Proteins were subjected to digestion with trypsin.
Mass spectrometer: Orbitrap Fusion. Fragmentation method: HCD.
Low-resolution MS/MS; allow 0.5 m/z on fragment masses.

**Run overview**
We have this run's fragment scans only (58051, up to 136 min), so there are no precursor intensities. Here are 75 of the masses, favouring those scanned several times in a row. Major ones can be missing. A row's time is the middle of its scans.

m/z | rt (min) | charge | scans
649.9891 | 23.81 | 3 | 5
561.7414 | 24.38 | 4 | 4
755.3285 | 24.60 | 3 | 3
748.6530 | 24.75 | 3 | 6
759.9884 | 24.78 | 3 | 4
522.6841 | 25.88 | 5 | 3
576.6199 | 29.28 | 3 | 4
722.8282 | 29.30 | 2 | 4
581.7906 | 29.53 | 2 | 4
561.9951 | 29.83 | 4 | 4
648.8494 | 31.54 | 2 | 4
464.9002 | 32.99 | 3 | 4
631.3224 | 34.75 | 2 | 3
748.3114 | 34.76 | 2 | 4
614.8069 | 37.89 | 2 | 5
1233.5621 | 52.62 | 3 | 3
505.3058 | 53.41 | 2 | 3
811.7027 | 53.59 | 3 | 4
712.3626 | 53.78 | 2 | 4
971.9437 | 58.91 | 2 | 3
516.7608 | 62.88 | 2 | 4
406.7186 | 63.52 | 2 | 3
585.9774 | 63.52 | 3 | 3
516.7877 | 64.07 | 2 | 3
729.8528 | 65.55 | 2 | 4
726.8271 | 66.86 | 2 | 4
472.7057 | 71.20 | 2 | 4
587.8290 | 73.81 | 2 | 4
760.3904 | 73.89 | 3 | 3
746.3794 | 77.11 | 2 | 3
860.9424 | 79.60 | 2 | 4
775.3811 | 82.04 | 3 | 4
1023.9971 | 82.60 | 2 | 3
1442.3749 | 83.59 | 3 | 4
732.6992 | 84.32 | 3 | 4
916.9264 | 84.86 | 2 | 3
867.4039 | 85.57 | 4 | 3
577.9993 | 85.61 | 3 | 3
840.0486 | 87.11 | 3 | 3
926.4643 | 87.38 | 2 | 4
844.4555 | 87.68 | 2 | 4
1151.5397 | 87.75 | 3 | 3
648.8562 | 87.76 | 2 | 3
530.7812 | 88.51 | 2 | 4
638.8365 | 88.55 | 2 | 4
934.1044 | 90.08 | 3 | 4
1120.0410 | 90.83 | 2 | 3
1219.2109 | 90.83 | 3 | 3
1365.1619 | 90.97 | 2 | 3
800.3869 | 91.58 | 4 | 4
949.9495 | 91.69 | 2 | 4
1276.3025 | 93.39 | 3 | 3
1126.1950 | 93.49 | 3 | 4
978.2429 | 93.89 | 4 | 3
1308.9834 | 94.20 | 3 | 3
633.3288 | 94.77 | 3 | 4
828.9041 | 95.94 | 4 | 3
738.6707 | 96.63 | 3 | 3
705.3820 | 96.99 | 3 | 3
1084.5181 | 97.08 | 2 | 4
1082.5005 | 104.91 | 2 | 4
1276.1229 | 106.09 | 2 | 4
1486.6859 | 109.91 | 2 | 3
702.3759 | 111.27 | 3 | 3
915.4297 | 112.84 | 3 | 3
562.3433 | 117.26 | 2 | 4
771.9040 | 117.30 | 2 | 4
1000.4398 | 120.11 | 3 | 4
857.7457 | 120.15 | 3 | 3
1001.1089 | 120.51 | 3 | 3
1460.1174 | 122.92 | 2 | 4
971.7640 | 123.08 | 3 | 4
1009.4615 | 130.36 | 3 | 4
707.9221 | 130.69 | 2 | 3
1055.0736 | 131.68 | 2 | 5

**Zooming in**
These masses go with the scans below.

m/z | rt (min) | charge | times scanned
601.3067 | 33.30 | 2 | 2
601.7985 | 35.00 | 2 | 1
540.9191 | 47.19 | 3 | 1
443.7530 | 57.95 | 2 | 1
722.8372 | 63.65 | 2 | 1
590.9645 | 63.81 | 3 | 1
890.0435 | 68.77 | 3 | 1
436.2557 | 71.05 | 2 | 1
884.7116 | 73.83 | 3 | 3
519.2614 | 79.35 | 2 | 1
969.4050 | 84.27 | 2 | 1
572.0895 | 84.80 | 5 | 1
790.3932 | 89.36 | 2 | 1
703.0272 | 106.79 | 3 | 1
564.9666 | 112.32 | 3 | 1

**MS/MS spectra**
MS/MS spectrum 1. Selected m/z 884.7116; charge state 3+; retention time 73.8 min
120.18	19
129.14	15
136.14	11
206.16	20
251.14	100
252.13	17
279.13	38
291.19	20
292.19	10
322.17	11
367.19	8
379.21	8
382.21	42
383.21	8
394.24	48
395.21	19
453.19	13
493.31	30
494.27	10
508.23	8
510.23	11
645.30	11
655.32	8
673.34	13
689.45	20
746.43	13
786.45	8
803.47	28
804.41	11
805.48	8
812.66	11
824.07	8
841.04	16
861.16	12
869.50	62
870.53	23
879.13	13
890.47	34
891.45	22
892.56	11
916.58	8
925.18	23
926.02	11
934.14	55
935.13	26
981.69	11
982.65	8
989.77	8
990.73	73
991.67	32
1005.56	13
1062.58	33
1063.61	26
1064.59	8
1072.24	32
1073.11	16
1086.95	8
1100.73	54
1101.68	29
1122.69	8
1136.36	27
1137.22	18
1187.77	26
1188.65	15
Peak assignments: 291.19: y3 +SGK; 394.24: y4 +C; 493.31: y5 +V; 689.45: y7 +PV; 746.43: y8 +G; 803.47: y9 +G; 890.47: y10 +S; 1005.56: y11 +D; 1062.58: y12 +G; 812.66: y17^2+; 841.04: y18^2+ +G; 869.50: y19^2+ +G; 934.14: y20^2+ +E; 990.73: y21^2+ +L; 1072.24: y22^2+ +Y; 1100.73: y23^2+ +G; 1136.36: y24^2+ +A; 1187.77: y25^2+ +C; 279.13: b2 +MF; 382.21: b3 +C; 453.19: b4 +A; 510.23: b5 +G; 673.34: b6 +Y; 129.14: y1-H2O; 655.32: b6-H2O; 916.58: b18-H2O^2+; 251.14: a2; 645.30: a6; 786.45: b7 or y9-NH3; 879.13: parent-H2O^3+; 120.18: immonium F; 136.14: immonium Y; 383.21: b3 isotope; 494.27: y5 isotope; 804.41: y9 isotope; 891.45: y10 isotope; 1063.61: y12 isotope
Possible sequences:
1. MFCAGYLEGGKDSCQGDSGGPVVCSGK	90%

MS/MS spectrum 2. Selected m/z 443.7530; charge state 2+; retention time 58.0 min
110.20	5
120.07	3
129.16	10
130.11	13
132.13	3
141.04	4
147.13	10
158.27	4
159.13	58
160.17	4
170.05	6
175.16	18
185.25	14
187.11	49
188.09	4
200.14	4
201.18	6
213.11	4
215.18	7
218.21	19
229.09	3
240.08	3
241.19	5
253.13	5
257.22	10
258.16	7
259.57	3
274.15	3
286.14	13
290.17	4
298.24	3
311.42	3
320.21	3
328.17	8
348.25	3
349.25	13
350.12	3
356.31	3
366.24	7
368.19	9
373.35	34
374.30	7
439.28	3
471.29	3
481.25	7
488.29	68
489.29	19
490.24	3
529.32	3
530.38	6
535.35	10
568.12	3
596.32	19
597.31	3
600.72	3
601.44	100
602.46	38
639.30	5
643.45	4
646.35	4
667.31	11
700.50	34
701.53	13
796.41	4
Peak assignments: 175.16: y1 +R; 274.15: y2 +V; 373.35: y3 +V; 488.29: y4 +D; 601.44: y5 +I; 700.50: y6 +V; 187.11: b2 +DA; 286.14: b3 +V; 257.22: y2-NH3; 356.31: y3-NH3; 471.29: y4-NH3; 159.13: a2; 374.30: y3 isotope; 489.29: y4 isotope; 602.46: y5 isotope; 701.53: y6 isotope
Possible sequences:
1. DAVIDVVR	50%
2. DAVLDVVR	50%
These differ only by I and L, which have the same mass.

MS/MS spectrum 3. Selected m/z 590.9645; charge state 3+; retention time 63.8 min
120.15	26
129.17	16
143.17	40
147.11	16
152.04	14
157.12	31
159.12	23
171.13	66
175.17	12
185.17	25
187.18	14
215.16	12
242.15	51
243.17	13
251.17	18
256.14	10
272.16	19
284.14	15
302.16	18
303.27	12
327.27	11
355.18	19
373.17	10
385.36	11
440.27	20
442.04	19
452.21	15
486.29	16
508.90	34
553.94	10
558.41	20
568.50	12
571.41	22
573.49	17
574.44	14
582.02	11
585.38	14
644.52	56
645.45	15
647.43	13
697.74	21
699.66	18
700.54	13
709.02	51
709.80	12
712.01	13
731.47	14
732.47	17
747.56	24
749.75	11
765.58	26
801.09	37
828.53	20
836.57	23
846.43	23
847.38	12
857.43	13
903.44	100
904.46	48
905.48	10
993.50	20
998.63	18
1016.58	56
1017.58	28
Peak assignments: 175.17: y1 +R; 440.27: y4 +HGA; 731.47: y6 +YQ; 846.43: y7 +S[Formyl]; 903.44: y8 +G; 452.21: y8^2+; 1016.58: y9 +L; 508.90: y9^2+; 558.41: y10^2+ +V; 644.52: y12^2+ +GD; 709.02: y13^2+ +E; 765.58: y14^2+ +L; 801.09: y15^2+ +A; 836.57: y16^2+ +A; 171.13: b2 +VA; 242.15: b3 +A; 355.18: b4 +L; 157.12: y1-H2O; 143.17: a2; 327.27: a4; 847.38: y7 isotope; 904.46: y8 isotope; 1017.58: y9 isotope
Possible sequences:
1. VAALEGDVLGS[Formyl]YQHGAR	90%

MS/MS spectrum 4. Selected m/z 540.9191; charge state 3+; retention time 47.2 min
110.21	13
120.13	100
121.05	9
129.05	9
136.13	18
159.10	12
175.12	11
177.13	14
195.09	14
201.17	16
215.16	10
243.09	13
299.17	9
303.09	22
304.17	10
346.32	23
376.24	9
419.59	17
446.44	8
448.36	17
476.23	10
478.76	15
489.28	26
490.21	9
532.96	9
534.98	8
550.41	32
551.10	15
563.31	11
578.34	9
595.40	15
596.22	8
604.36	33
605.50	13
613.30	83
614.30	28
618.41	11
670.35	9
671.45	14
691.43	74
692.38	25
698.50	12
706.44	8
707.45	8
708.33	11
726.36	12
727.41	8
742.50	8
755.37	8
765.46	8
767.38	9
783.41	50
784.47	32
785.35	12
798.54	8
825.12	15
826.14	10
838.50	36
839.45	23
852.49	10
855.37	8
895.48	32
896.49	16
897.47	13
Peak assignments: 489.28: y4; 604.36: y5 +D; 691.43: y6 +S; 346.32: y6^2+; 838.50: y7 +F; 895.48: y8 +G; 448.36: y8^2+; 742.50: y14^2+; 195.09: b2 +HG; 613.30: b6; 726.36: b7 +L; 783.41: b8 +G; 177.13: b2-H2O; 708.33: b7-H2O; 765.46: b8-H2O; 534.98: parent-H2O^3+; 120.13: immonium F; 490.21: y4 isotope; 605.50: y5 isotope; 614.30: b6 isotope; 692.38: y6 isotope; 784.47: b8 isotope; 839.45: y7 isotope; 896.49: y8 isotope
Possible sequences:
1. HGLCSDLGFSDADRK	90%

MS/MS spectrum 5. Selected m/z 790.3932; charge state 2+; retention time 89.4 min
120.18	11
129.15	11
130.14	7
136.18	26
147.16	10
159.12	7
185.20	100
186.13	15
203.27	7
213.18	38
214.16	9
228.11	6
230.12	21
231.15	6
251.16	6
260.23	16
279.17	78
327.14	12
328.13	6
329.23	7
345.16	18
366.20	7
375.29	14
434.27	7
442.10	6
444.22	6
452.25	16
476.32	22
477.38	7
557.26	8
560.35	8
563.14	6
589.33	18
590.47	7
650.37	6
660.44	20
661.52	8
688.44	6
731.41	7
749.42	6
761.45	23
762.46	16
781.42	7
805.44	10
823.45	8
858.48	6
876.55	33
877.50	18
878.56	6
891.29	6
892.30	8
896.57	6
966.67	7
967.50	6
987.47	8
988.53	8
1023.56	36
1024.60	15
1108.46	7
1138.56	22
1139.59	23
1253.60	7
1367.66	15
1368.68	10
Peak assignments: 147.16: y1 +K; 260.23: y2 +L; 375.29: y3 +D; 476.32: y4 +T; 589.33: y5 +L; 660.44: y6 +A; 761.45: y7 +T; 876.55: y8 +D; 1023.56: y9 +F; 1138.56: y10 +D; 1253.60: y11 +D; 1367.66: y12 +N; 213.18: b2 +IV; 327.14: b3 +N; 557.26: b5 +DD; 129.15: y1-H2O; 858.48: y8-H2O; 185.20: a2; 781.42: parent-H2O^2+; 120.18: immonium F; 477.38: y4 isotope; 590.47: y5 isotope; 661.52: y6 isotope; 877.50: y8 isotope; 1024.60: y9 isotope; 1368.68: y12 isotope
Possible sequences:
1. IVNDDFDTALTDLK	99%

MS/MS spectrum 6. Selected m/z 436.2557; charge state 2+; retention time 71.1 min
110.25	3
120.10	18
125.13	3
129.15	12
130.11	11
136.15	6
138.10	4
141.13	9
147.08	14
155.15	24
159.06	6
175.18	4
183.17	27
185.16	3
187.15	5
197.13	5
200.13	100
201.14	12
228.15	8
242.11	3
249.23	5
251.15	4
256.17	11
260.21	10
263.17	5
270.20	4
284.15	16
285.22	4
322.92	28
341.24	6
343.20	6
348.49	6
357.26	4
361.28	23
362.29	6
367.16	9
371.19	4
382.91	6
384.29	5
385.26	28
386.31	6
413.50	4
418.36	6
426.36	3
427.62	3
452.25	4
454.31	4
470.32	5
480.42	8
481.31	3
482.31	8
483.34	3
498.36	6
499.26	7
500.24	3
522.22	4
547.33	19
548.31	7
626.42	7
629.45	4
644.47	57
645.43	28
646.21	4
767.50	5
Peak assignments: 147.08: y1 +K; 260.21: y2 +L; 361.28: y3 +T; 547.33: y4 +W; 644.47: y5 +P; 322.92: y5^2+; 228.15: b2 +NL; 129.15: y1-H2O; 343.20: y3-H2O; 626.42: y5-H2O; 200.13: a2; 159.06: immonium W; 362.29: y3 isotope; 548.31: y4 isotope; 645.43: y5 isotope
Possible sequences:
1. NLPWTLK	85%

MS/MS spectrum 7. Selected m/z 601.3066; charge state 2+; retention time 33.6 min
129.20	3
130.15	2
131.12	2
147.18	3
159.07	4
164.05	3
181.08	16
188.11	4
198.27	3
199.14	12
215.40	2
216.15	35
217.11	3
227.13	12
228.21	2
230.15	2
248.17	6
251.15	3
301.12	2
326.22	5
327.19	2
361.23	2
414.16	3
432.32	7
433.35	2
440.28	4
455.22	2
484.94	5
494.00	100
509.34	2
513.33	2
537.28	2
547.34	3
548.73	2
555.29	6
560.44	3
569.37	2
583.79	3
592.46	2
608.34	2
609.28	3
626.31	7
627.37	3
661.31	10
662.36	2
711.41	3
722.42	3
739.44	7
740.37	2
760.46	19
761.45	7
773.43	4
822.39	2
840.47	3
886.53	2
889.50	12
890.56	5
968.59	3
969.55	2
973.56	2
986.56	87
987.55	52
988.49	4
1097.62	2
Peak assignments: 147.18: y1 +K; 248.17: y2 +T; 361.23: y3 +I; 432.32: y4 +A; 547.34: y5 +D; 661.31: y6 +N; 760.46: y7 +V; 889.50: y8 +E; 986.56: y9 +P; 494.00: y9^2+; 216.15: b2 +SQ; 129.20: y1-H2O; 230.15: y2-H2O; 968.59: y9-H2O; 199.14: b2-NH3; 188.11: a2; 592.46: parent-H2O^2+; 433.35: y4 isotope; 662.36: y6 isotope; 761.45: y7 isotope; 890.56: y8 isotope; 987.55: y9 isotope
Possible sequences:
1. SQPEVNDAITK	99%

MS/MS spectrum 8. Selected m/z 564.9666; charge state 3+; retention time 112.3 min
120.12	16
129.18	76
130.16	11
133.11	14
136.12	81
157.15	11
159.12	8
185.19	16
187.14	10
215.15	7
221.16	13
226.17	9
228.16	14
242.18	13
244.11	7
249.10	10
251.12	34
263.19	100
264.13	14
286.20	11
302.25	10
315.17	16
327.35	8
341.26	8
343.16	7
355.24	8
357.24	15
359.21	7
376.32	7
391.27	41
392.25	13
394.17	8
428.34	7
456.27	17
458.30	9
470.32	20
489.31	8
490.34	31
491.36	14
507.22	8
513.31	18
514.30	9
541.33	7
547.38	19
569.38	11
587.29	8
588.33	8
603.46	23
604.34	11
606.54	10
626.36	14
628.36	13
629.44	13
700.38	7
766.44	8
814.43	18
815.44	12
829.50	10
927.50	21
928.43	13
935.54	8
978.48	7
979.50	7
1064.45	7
Peak assignments: 263.19: y2 +PF; 391.27: y3 +K; 490.34: y4 +V; 603.46: y5 +L; 302.25: y5^2+; 766.44: y6 +Y; 185.19: b2 +IA; 242.18: b3 +G; 355.24: b4 +L; 470.32: b5 +D; 569.38: b6 +V; 626.36: b7 +G; 927.50: b10 +ADD; 978.48: y8-H2O; 979.50: y8-NH3; 157.15: a2; 327.35: a4; 541.33: a6; 120.12: immonium F; 136.12: immonium Y; 392.25: y3 isotope; 491.36: y4 isotope; 604.34: y5 isotope; 928.43: b10 isotope
Possible sequences:
1. IAGLDVGADDYLVKPF	99%

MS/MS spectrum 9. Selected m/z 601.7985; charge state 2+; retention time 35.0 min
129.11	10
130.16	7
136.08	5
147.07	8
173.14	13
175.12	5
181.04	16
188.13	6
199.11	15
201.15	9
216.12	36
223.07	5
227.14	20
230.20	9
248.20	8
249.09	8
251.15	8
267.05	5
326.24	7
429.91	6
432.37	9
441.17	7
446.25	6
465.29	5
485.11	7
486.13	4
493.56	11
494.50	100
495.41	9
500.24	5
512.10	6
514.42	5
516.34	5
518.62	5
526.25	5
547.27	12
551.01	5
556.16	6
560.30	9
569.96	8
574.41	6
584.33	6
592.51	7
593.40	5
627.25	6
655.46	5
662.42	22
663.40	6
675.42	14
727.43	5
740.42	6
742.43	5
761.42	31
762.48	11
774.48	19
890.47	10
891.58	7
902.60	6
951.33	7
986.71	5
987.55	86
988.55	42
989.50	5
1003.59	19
Compared with scan 7, this peptide measures about 0.98 Da heavier. The peaks in common include scan 7's b2, y1, y2, y4 and y5.
Peak assignments: 147.07: y1 +K; 248.20: y2 +T; 432.37: y4 +AI; 547.27: y5 +D; 662.42: y6 +N[Deamidated]; 761.42: y7 +V; 890.47: y8 +E; 987.55: y9 +P; 494.50: y9^2+; 216.12: b2 +SQ; 129.11: y1-H2O; 230.20: y2-H2O; 199.11: b2-NH3; 188.13: a2; 663.40: y6 isotope; 762.48: y7 isotope; 891.58: y8 isotope; 988.55: y9 isotope
Possible sequences:
1. SQPEVN[Deamidated]DAITK	99%

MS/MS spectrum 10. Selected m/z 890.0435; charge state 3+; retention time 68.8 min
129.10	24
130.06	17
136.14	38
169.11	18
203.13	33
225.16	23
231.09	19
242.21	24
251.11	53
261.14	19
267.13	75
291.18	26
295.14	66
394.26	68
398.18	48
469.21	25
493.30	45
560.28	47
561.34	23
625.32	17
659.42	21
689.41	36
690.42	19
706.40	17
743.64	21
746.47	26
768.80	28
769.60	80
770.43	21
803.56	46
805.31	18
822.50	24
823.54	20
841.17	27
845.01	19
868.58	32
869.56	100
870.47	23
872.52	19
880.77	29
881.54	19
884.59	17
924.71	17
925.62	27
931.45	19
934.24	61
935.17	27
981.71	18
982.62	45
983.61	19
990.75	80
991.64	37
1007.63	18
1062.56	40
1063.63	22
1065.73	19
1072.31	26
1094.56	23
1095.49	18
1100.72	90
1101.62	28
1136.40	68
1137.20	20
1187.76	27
Compared with scan 1, the neutral mass is about 16.00 Da heavier. Recurring here: that scan's y9, y12, y19^2+, y20^2+, y22^2+, y23^2+, y24^2+ and y25^2+. Moved by the same mass: that scan's b2 to 295.14, b3 to 398.18, b4 to 469.21.
Peak assignments: 291.18: y3 +SGK; 394.26: y4 +C; 493.30: y5 +V; 689.41: y7 +PV; 746.47: y8 +G; 803.56: y9 +G; 1062.56: y12 +GDS; 869.56: y19^2+; 934.24: y20^2+ +E; 1072.31: y22^2+ +YL; 1100.72: y23^2+ +G; 1136.40: y24^2+ +A; 1187.76: y25^2+ +C; 295.14: b2 +M[+15.9949]F; 398.18: b3 +C; 469.21: b4 +A; 931.45: b8; 129.10: y1-H2O; 872.52: y10-H2O; 267.13: a2; 841.17: y18^2+ or y26^3+; 990.75: y21^2+ or b20^2+; 136.14: immonium Y; 690.42: y7 isotope; 1063.63: y12 isotope
Possible sequences:
1. M[+15.9949]FCAGYLEGGKDSCQGDSGGPVVCSGK	90%

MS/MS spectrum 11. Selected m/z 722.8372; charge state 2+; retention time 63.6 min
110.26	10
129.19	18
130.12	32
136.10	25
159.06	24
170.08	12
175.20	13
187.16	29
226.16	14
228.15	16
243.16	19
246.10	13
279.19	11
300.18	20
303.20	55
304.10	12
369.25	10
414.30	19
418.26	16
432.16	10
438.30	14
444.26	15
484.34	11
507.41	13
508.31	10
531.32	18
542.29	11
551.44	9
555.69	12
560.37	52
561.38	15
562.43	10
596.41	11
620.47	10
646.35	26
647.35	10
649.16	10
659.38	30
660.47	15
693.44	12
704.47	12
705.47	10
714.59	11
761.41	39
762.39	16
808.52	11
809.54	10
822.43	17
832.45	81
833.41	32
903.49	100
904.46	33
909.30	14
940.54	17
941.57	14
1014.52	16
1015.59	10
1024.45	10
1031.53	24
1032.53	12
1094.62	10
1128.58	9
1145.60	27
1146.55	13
Peak assignments: 175.20: y1 +R; 303.20: y2 +Q; 418.26: y3 +N[Deamidated]; 531.32: y4 +L; 646.35: y5 +D; 761.41: y6 +D; 832.45: y7 +A; 903.49: y8 +A; 1031.53: y9 +Q; 1145.60: y10 +N; 187.16: b2 +DA; 300.18: b3 +L; 414.30: b4 +N; 542.29: b5 +Q; 1014.52: y9-NH3; 1128.58: y10-NH3; 596.41: b6-NH3; 159.06: a2; 647.35: y5 isotope; 762.39: y6 isotope; 833.41: y7 isotope; 904.46: y8 isotope; 1015.59: y9-NH3 isotope; 1032.53: y9 isotope; 1146.55: y10 isotope
Possible sequences:
1. DALNQAADDLN[Deamidated]QR	85%
2. DALNQAADDLNQ[Deamidated]R	15%
Localization is not certain.

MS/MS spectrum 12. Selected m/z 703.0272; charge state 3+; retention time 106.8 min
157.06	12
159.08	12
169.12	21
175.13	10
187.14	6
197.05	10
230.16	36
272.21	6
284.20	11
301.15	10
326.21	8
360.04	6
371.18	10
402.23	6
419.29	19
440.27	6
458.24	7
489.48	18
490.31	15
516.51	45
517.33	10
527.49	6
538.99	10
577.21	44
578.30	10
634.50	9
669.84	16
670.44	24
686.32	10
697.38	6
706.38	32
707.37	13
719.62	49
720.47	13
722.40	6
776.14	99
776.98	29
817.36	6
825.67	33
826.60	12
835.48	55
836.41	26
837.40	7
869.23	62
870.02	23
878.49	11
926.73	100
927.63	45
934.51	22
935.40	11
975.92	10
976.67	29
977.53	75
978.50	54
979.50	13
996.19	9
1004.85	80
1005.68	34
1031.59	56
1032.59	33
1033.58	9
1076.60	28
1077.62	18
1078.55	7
Peak assignments: 175.13: y1 +R; 419.29: y3 +PF; 490.31: y4 +A; 577.21: y5 +S; 706.38: y6 +E; 835.48: y7 +E; 934.51: y8 +V; 1031.59: y9 +P; 516.51: y9^2+; 634.50: y11^2+ +D[Cation:Na]V; 669.84: y12^2+ +A; 719.62: y13^2+ +V; 776.14: y14^2+ +L; 825.67: y15^2+ +V; 869.23: y16^2+ +S; 926.73: y17^2+ +D; 975.92: y18^2+ +V; 1004.85: y19^2+ +G; 371.18: b4; 458.24: b5 +S; 670.44: b7 +VL; 977.53: b10 +VAD[Cation:Na]; 489.48: b10^2+; 1076.60: b11 +V; 538.99: b11^2+; 402.23: y3-NH3; 817.36: y7-H2O; 440.27: b5-H2O; 157.06: b2 or y1-H2O; 697.38: parent-H2O^3+; 578.30: y5 isotope; 707.37: y6 isotope; 836.41: y7 isotope; 935.40: y8 isotope; 978.50: b10 isotope; 1032.59: y9 isotope; 1077.62: b11 isotope
Possible sequences:
1. VGVDSVLVADVPVEESAPFR + a sodium ion in place of a proton (+21.982 Da) (site open)	90%

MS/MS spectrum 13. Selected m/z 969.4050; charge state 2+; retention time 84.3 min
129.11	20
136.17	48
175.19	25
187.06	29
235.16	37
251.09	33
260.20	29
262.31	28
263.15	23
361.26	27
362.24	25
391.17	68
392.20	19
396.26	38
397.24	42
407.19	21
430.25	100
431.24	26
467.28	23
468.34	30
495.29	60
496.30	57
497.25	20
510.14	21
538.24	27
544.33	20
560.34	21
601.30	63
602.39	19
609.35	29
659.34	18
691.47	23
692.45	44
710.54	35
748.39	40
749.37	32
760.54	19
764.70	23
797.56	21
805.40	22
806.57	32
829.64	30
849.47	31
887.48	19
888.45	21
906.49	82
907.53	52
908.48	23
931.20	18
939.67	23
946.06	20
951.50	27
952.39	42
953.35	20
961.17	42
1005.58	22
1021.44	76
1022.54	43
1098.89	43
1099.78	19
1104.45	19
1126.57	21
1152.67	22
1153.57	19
Peak assignments: 175.19: y1 +R; 262.31: y2 +S; 430.25: y4 +PA; 544.33: y5 +N; 601.30: y6 +G; 748.39: y7 +F; 849.47: y8 +T; 906.49: y9 +G; 1021.44: y10 +D; 391.17: b3 +MMQ; 538.24: b4 +F; 888.45: y9-H2O; 235.16: a2; 510.14: a4; 392.20: b3 isotope; 431.24: y4 isotope; 602.39: y6 isotope; 907.53: y9 isotope; 1022.54: y10 isotope
Possible sequences:
1. MMQFM[Oxidation]TMDGTFGNPASR	80%
2. MMQFMTM[Oxidation]DGTFGNPASR	20%
Localization is not certain.

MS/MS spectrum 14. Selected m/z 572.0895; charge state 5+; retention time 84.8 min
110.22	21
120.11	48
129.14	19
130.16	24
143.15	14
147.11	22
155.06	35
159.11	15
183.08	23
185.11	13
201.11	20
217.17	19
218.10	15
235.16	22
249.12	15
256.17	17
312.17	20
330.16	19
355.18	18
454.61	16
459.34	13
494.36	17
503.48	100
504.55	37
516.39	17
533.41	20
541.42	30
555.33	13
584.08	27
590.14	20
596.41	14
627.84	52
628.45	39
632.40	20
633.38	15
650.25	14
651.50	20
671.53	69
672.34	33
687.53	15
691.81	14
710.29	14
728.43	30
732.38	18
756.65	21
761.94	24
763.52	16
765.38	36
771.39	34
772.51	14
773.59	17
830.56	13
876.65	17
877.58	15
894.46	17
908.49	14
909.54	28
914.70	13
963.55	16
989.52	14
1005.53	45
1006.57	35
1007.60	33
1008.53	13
Peak assignments: 147.11: y1 +K; 355.18: y3 +HA; 771.39: y7; 908.49: y8 +H; 1005.53: y9 +P; 503.48: y9^2+; 687.53: y13^2+; 590.14: y16^3+ +EQH; 627.84: y17^3+ +L; 671.53: y18^3+ +M; 761.94: y21^3+ +TGI; 201.11: b2 +EA; 330.16: b3 +E; 732.38: b7; 773.59: b21^3+; 129.14: y1-H2O; 130.16: y1-NH3; 183.08: b2-H2O; 312.17: b3-H2O; 110.22: immonium H; 120.11: immonium F; 772.51: y7 isotope
Possible sequences:
1. EAEFPTGIMLEQHAIAIPHCEAIHAK	90%

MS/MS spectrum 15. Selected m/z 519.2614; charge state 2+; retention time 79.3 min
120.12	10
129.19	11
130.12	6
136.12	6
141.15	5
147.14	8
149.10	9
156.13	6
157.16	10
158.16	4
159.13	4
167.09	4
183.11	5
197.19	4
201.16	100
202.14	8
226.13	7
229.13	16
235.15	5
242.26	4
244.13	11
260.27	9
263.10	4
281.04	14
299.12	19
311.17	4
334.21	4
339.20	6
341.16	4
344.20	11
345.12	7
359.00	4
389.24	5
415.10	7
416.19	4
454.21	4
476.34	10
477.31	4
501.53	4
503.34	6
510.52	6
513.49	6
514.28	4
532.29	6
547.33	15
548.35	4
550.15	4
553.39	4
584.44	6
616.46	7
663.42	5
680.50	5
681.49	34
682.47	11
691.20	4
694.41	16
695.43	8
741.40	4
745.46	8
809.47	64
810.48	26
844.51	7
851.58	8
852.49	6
Peak assignments: 147.14: y1 +K; 260.27: y2 +L; 389.24: y3 +E; 476.34: y4 +S; 547.33: y5 +A; 694.41: y6 +F; 809.47: y7 +D; 229.13: b2 +DI; 344.20: b3 +D; 129.19: y1-H2O; 242.26: y2-H2O; 201.16: a2; 120.12: immonium F; 548.35: y5 isotope; 695.43: y6 isotope; 810.48: y7 isotope
Possible sequences:
1. DIDFASELK	99%

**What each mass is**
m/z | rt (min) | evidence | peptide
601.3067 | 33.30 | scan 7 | SQPEVNDAITK
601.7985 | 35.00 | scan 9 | SQPEVN[Deamidated]DAITK
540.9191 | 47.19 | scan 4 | HGLCSDLGFSDADRK
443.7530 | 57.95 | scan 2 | DAVIDVVR (I or L uncertain)
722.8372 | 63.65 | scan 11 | DALNQAADDLN[Deamidated]QR (site uncertain)
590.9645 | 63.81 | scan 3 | VAALEGDVLGS[Formyl]YQHGAR
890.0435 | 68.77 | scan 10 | M[+15.9949]FCAGYLEGGKDSCQGDSGGPVVCSGK
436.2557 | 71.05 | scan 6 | NLPWTLK
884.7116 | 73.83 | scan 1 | MFCAGYLEGGKDSCQGDSGGPVVCSGK
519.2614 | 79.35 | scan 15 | DIDFASELK
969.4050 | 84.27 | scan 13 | MMQFM[Oxidation]TMDGTFGNPASR (site uncertain)
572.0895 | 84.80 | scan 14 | EAEFPTGIMLEQHAIAIPHCEAIHAK
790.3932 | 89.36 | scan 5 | IVNDDFDTALTDLK
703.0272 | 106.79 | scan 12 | VGVDSVLVADVPVEESAPFR with a sodium ion in place of a proton (+21.982 Da) (unlocalised)
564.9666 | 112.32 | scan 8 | IAGLDVGADDYLVKPF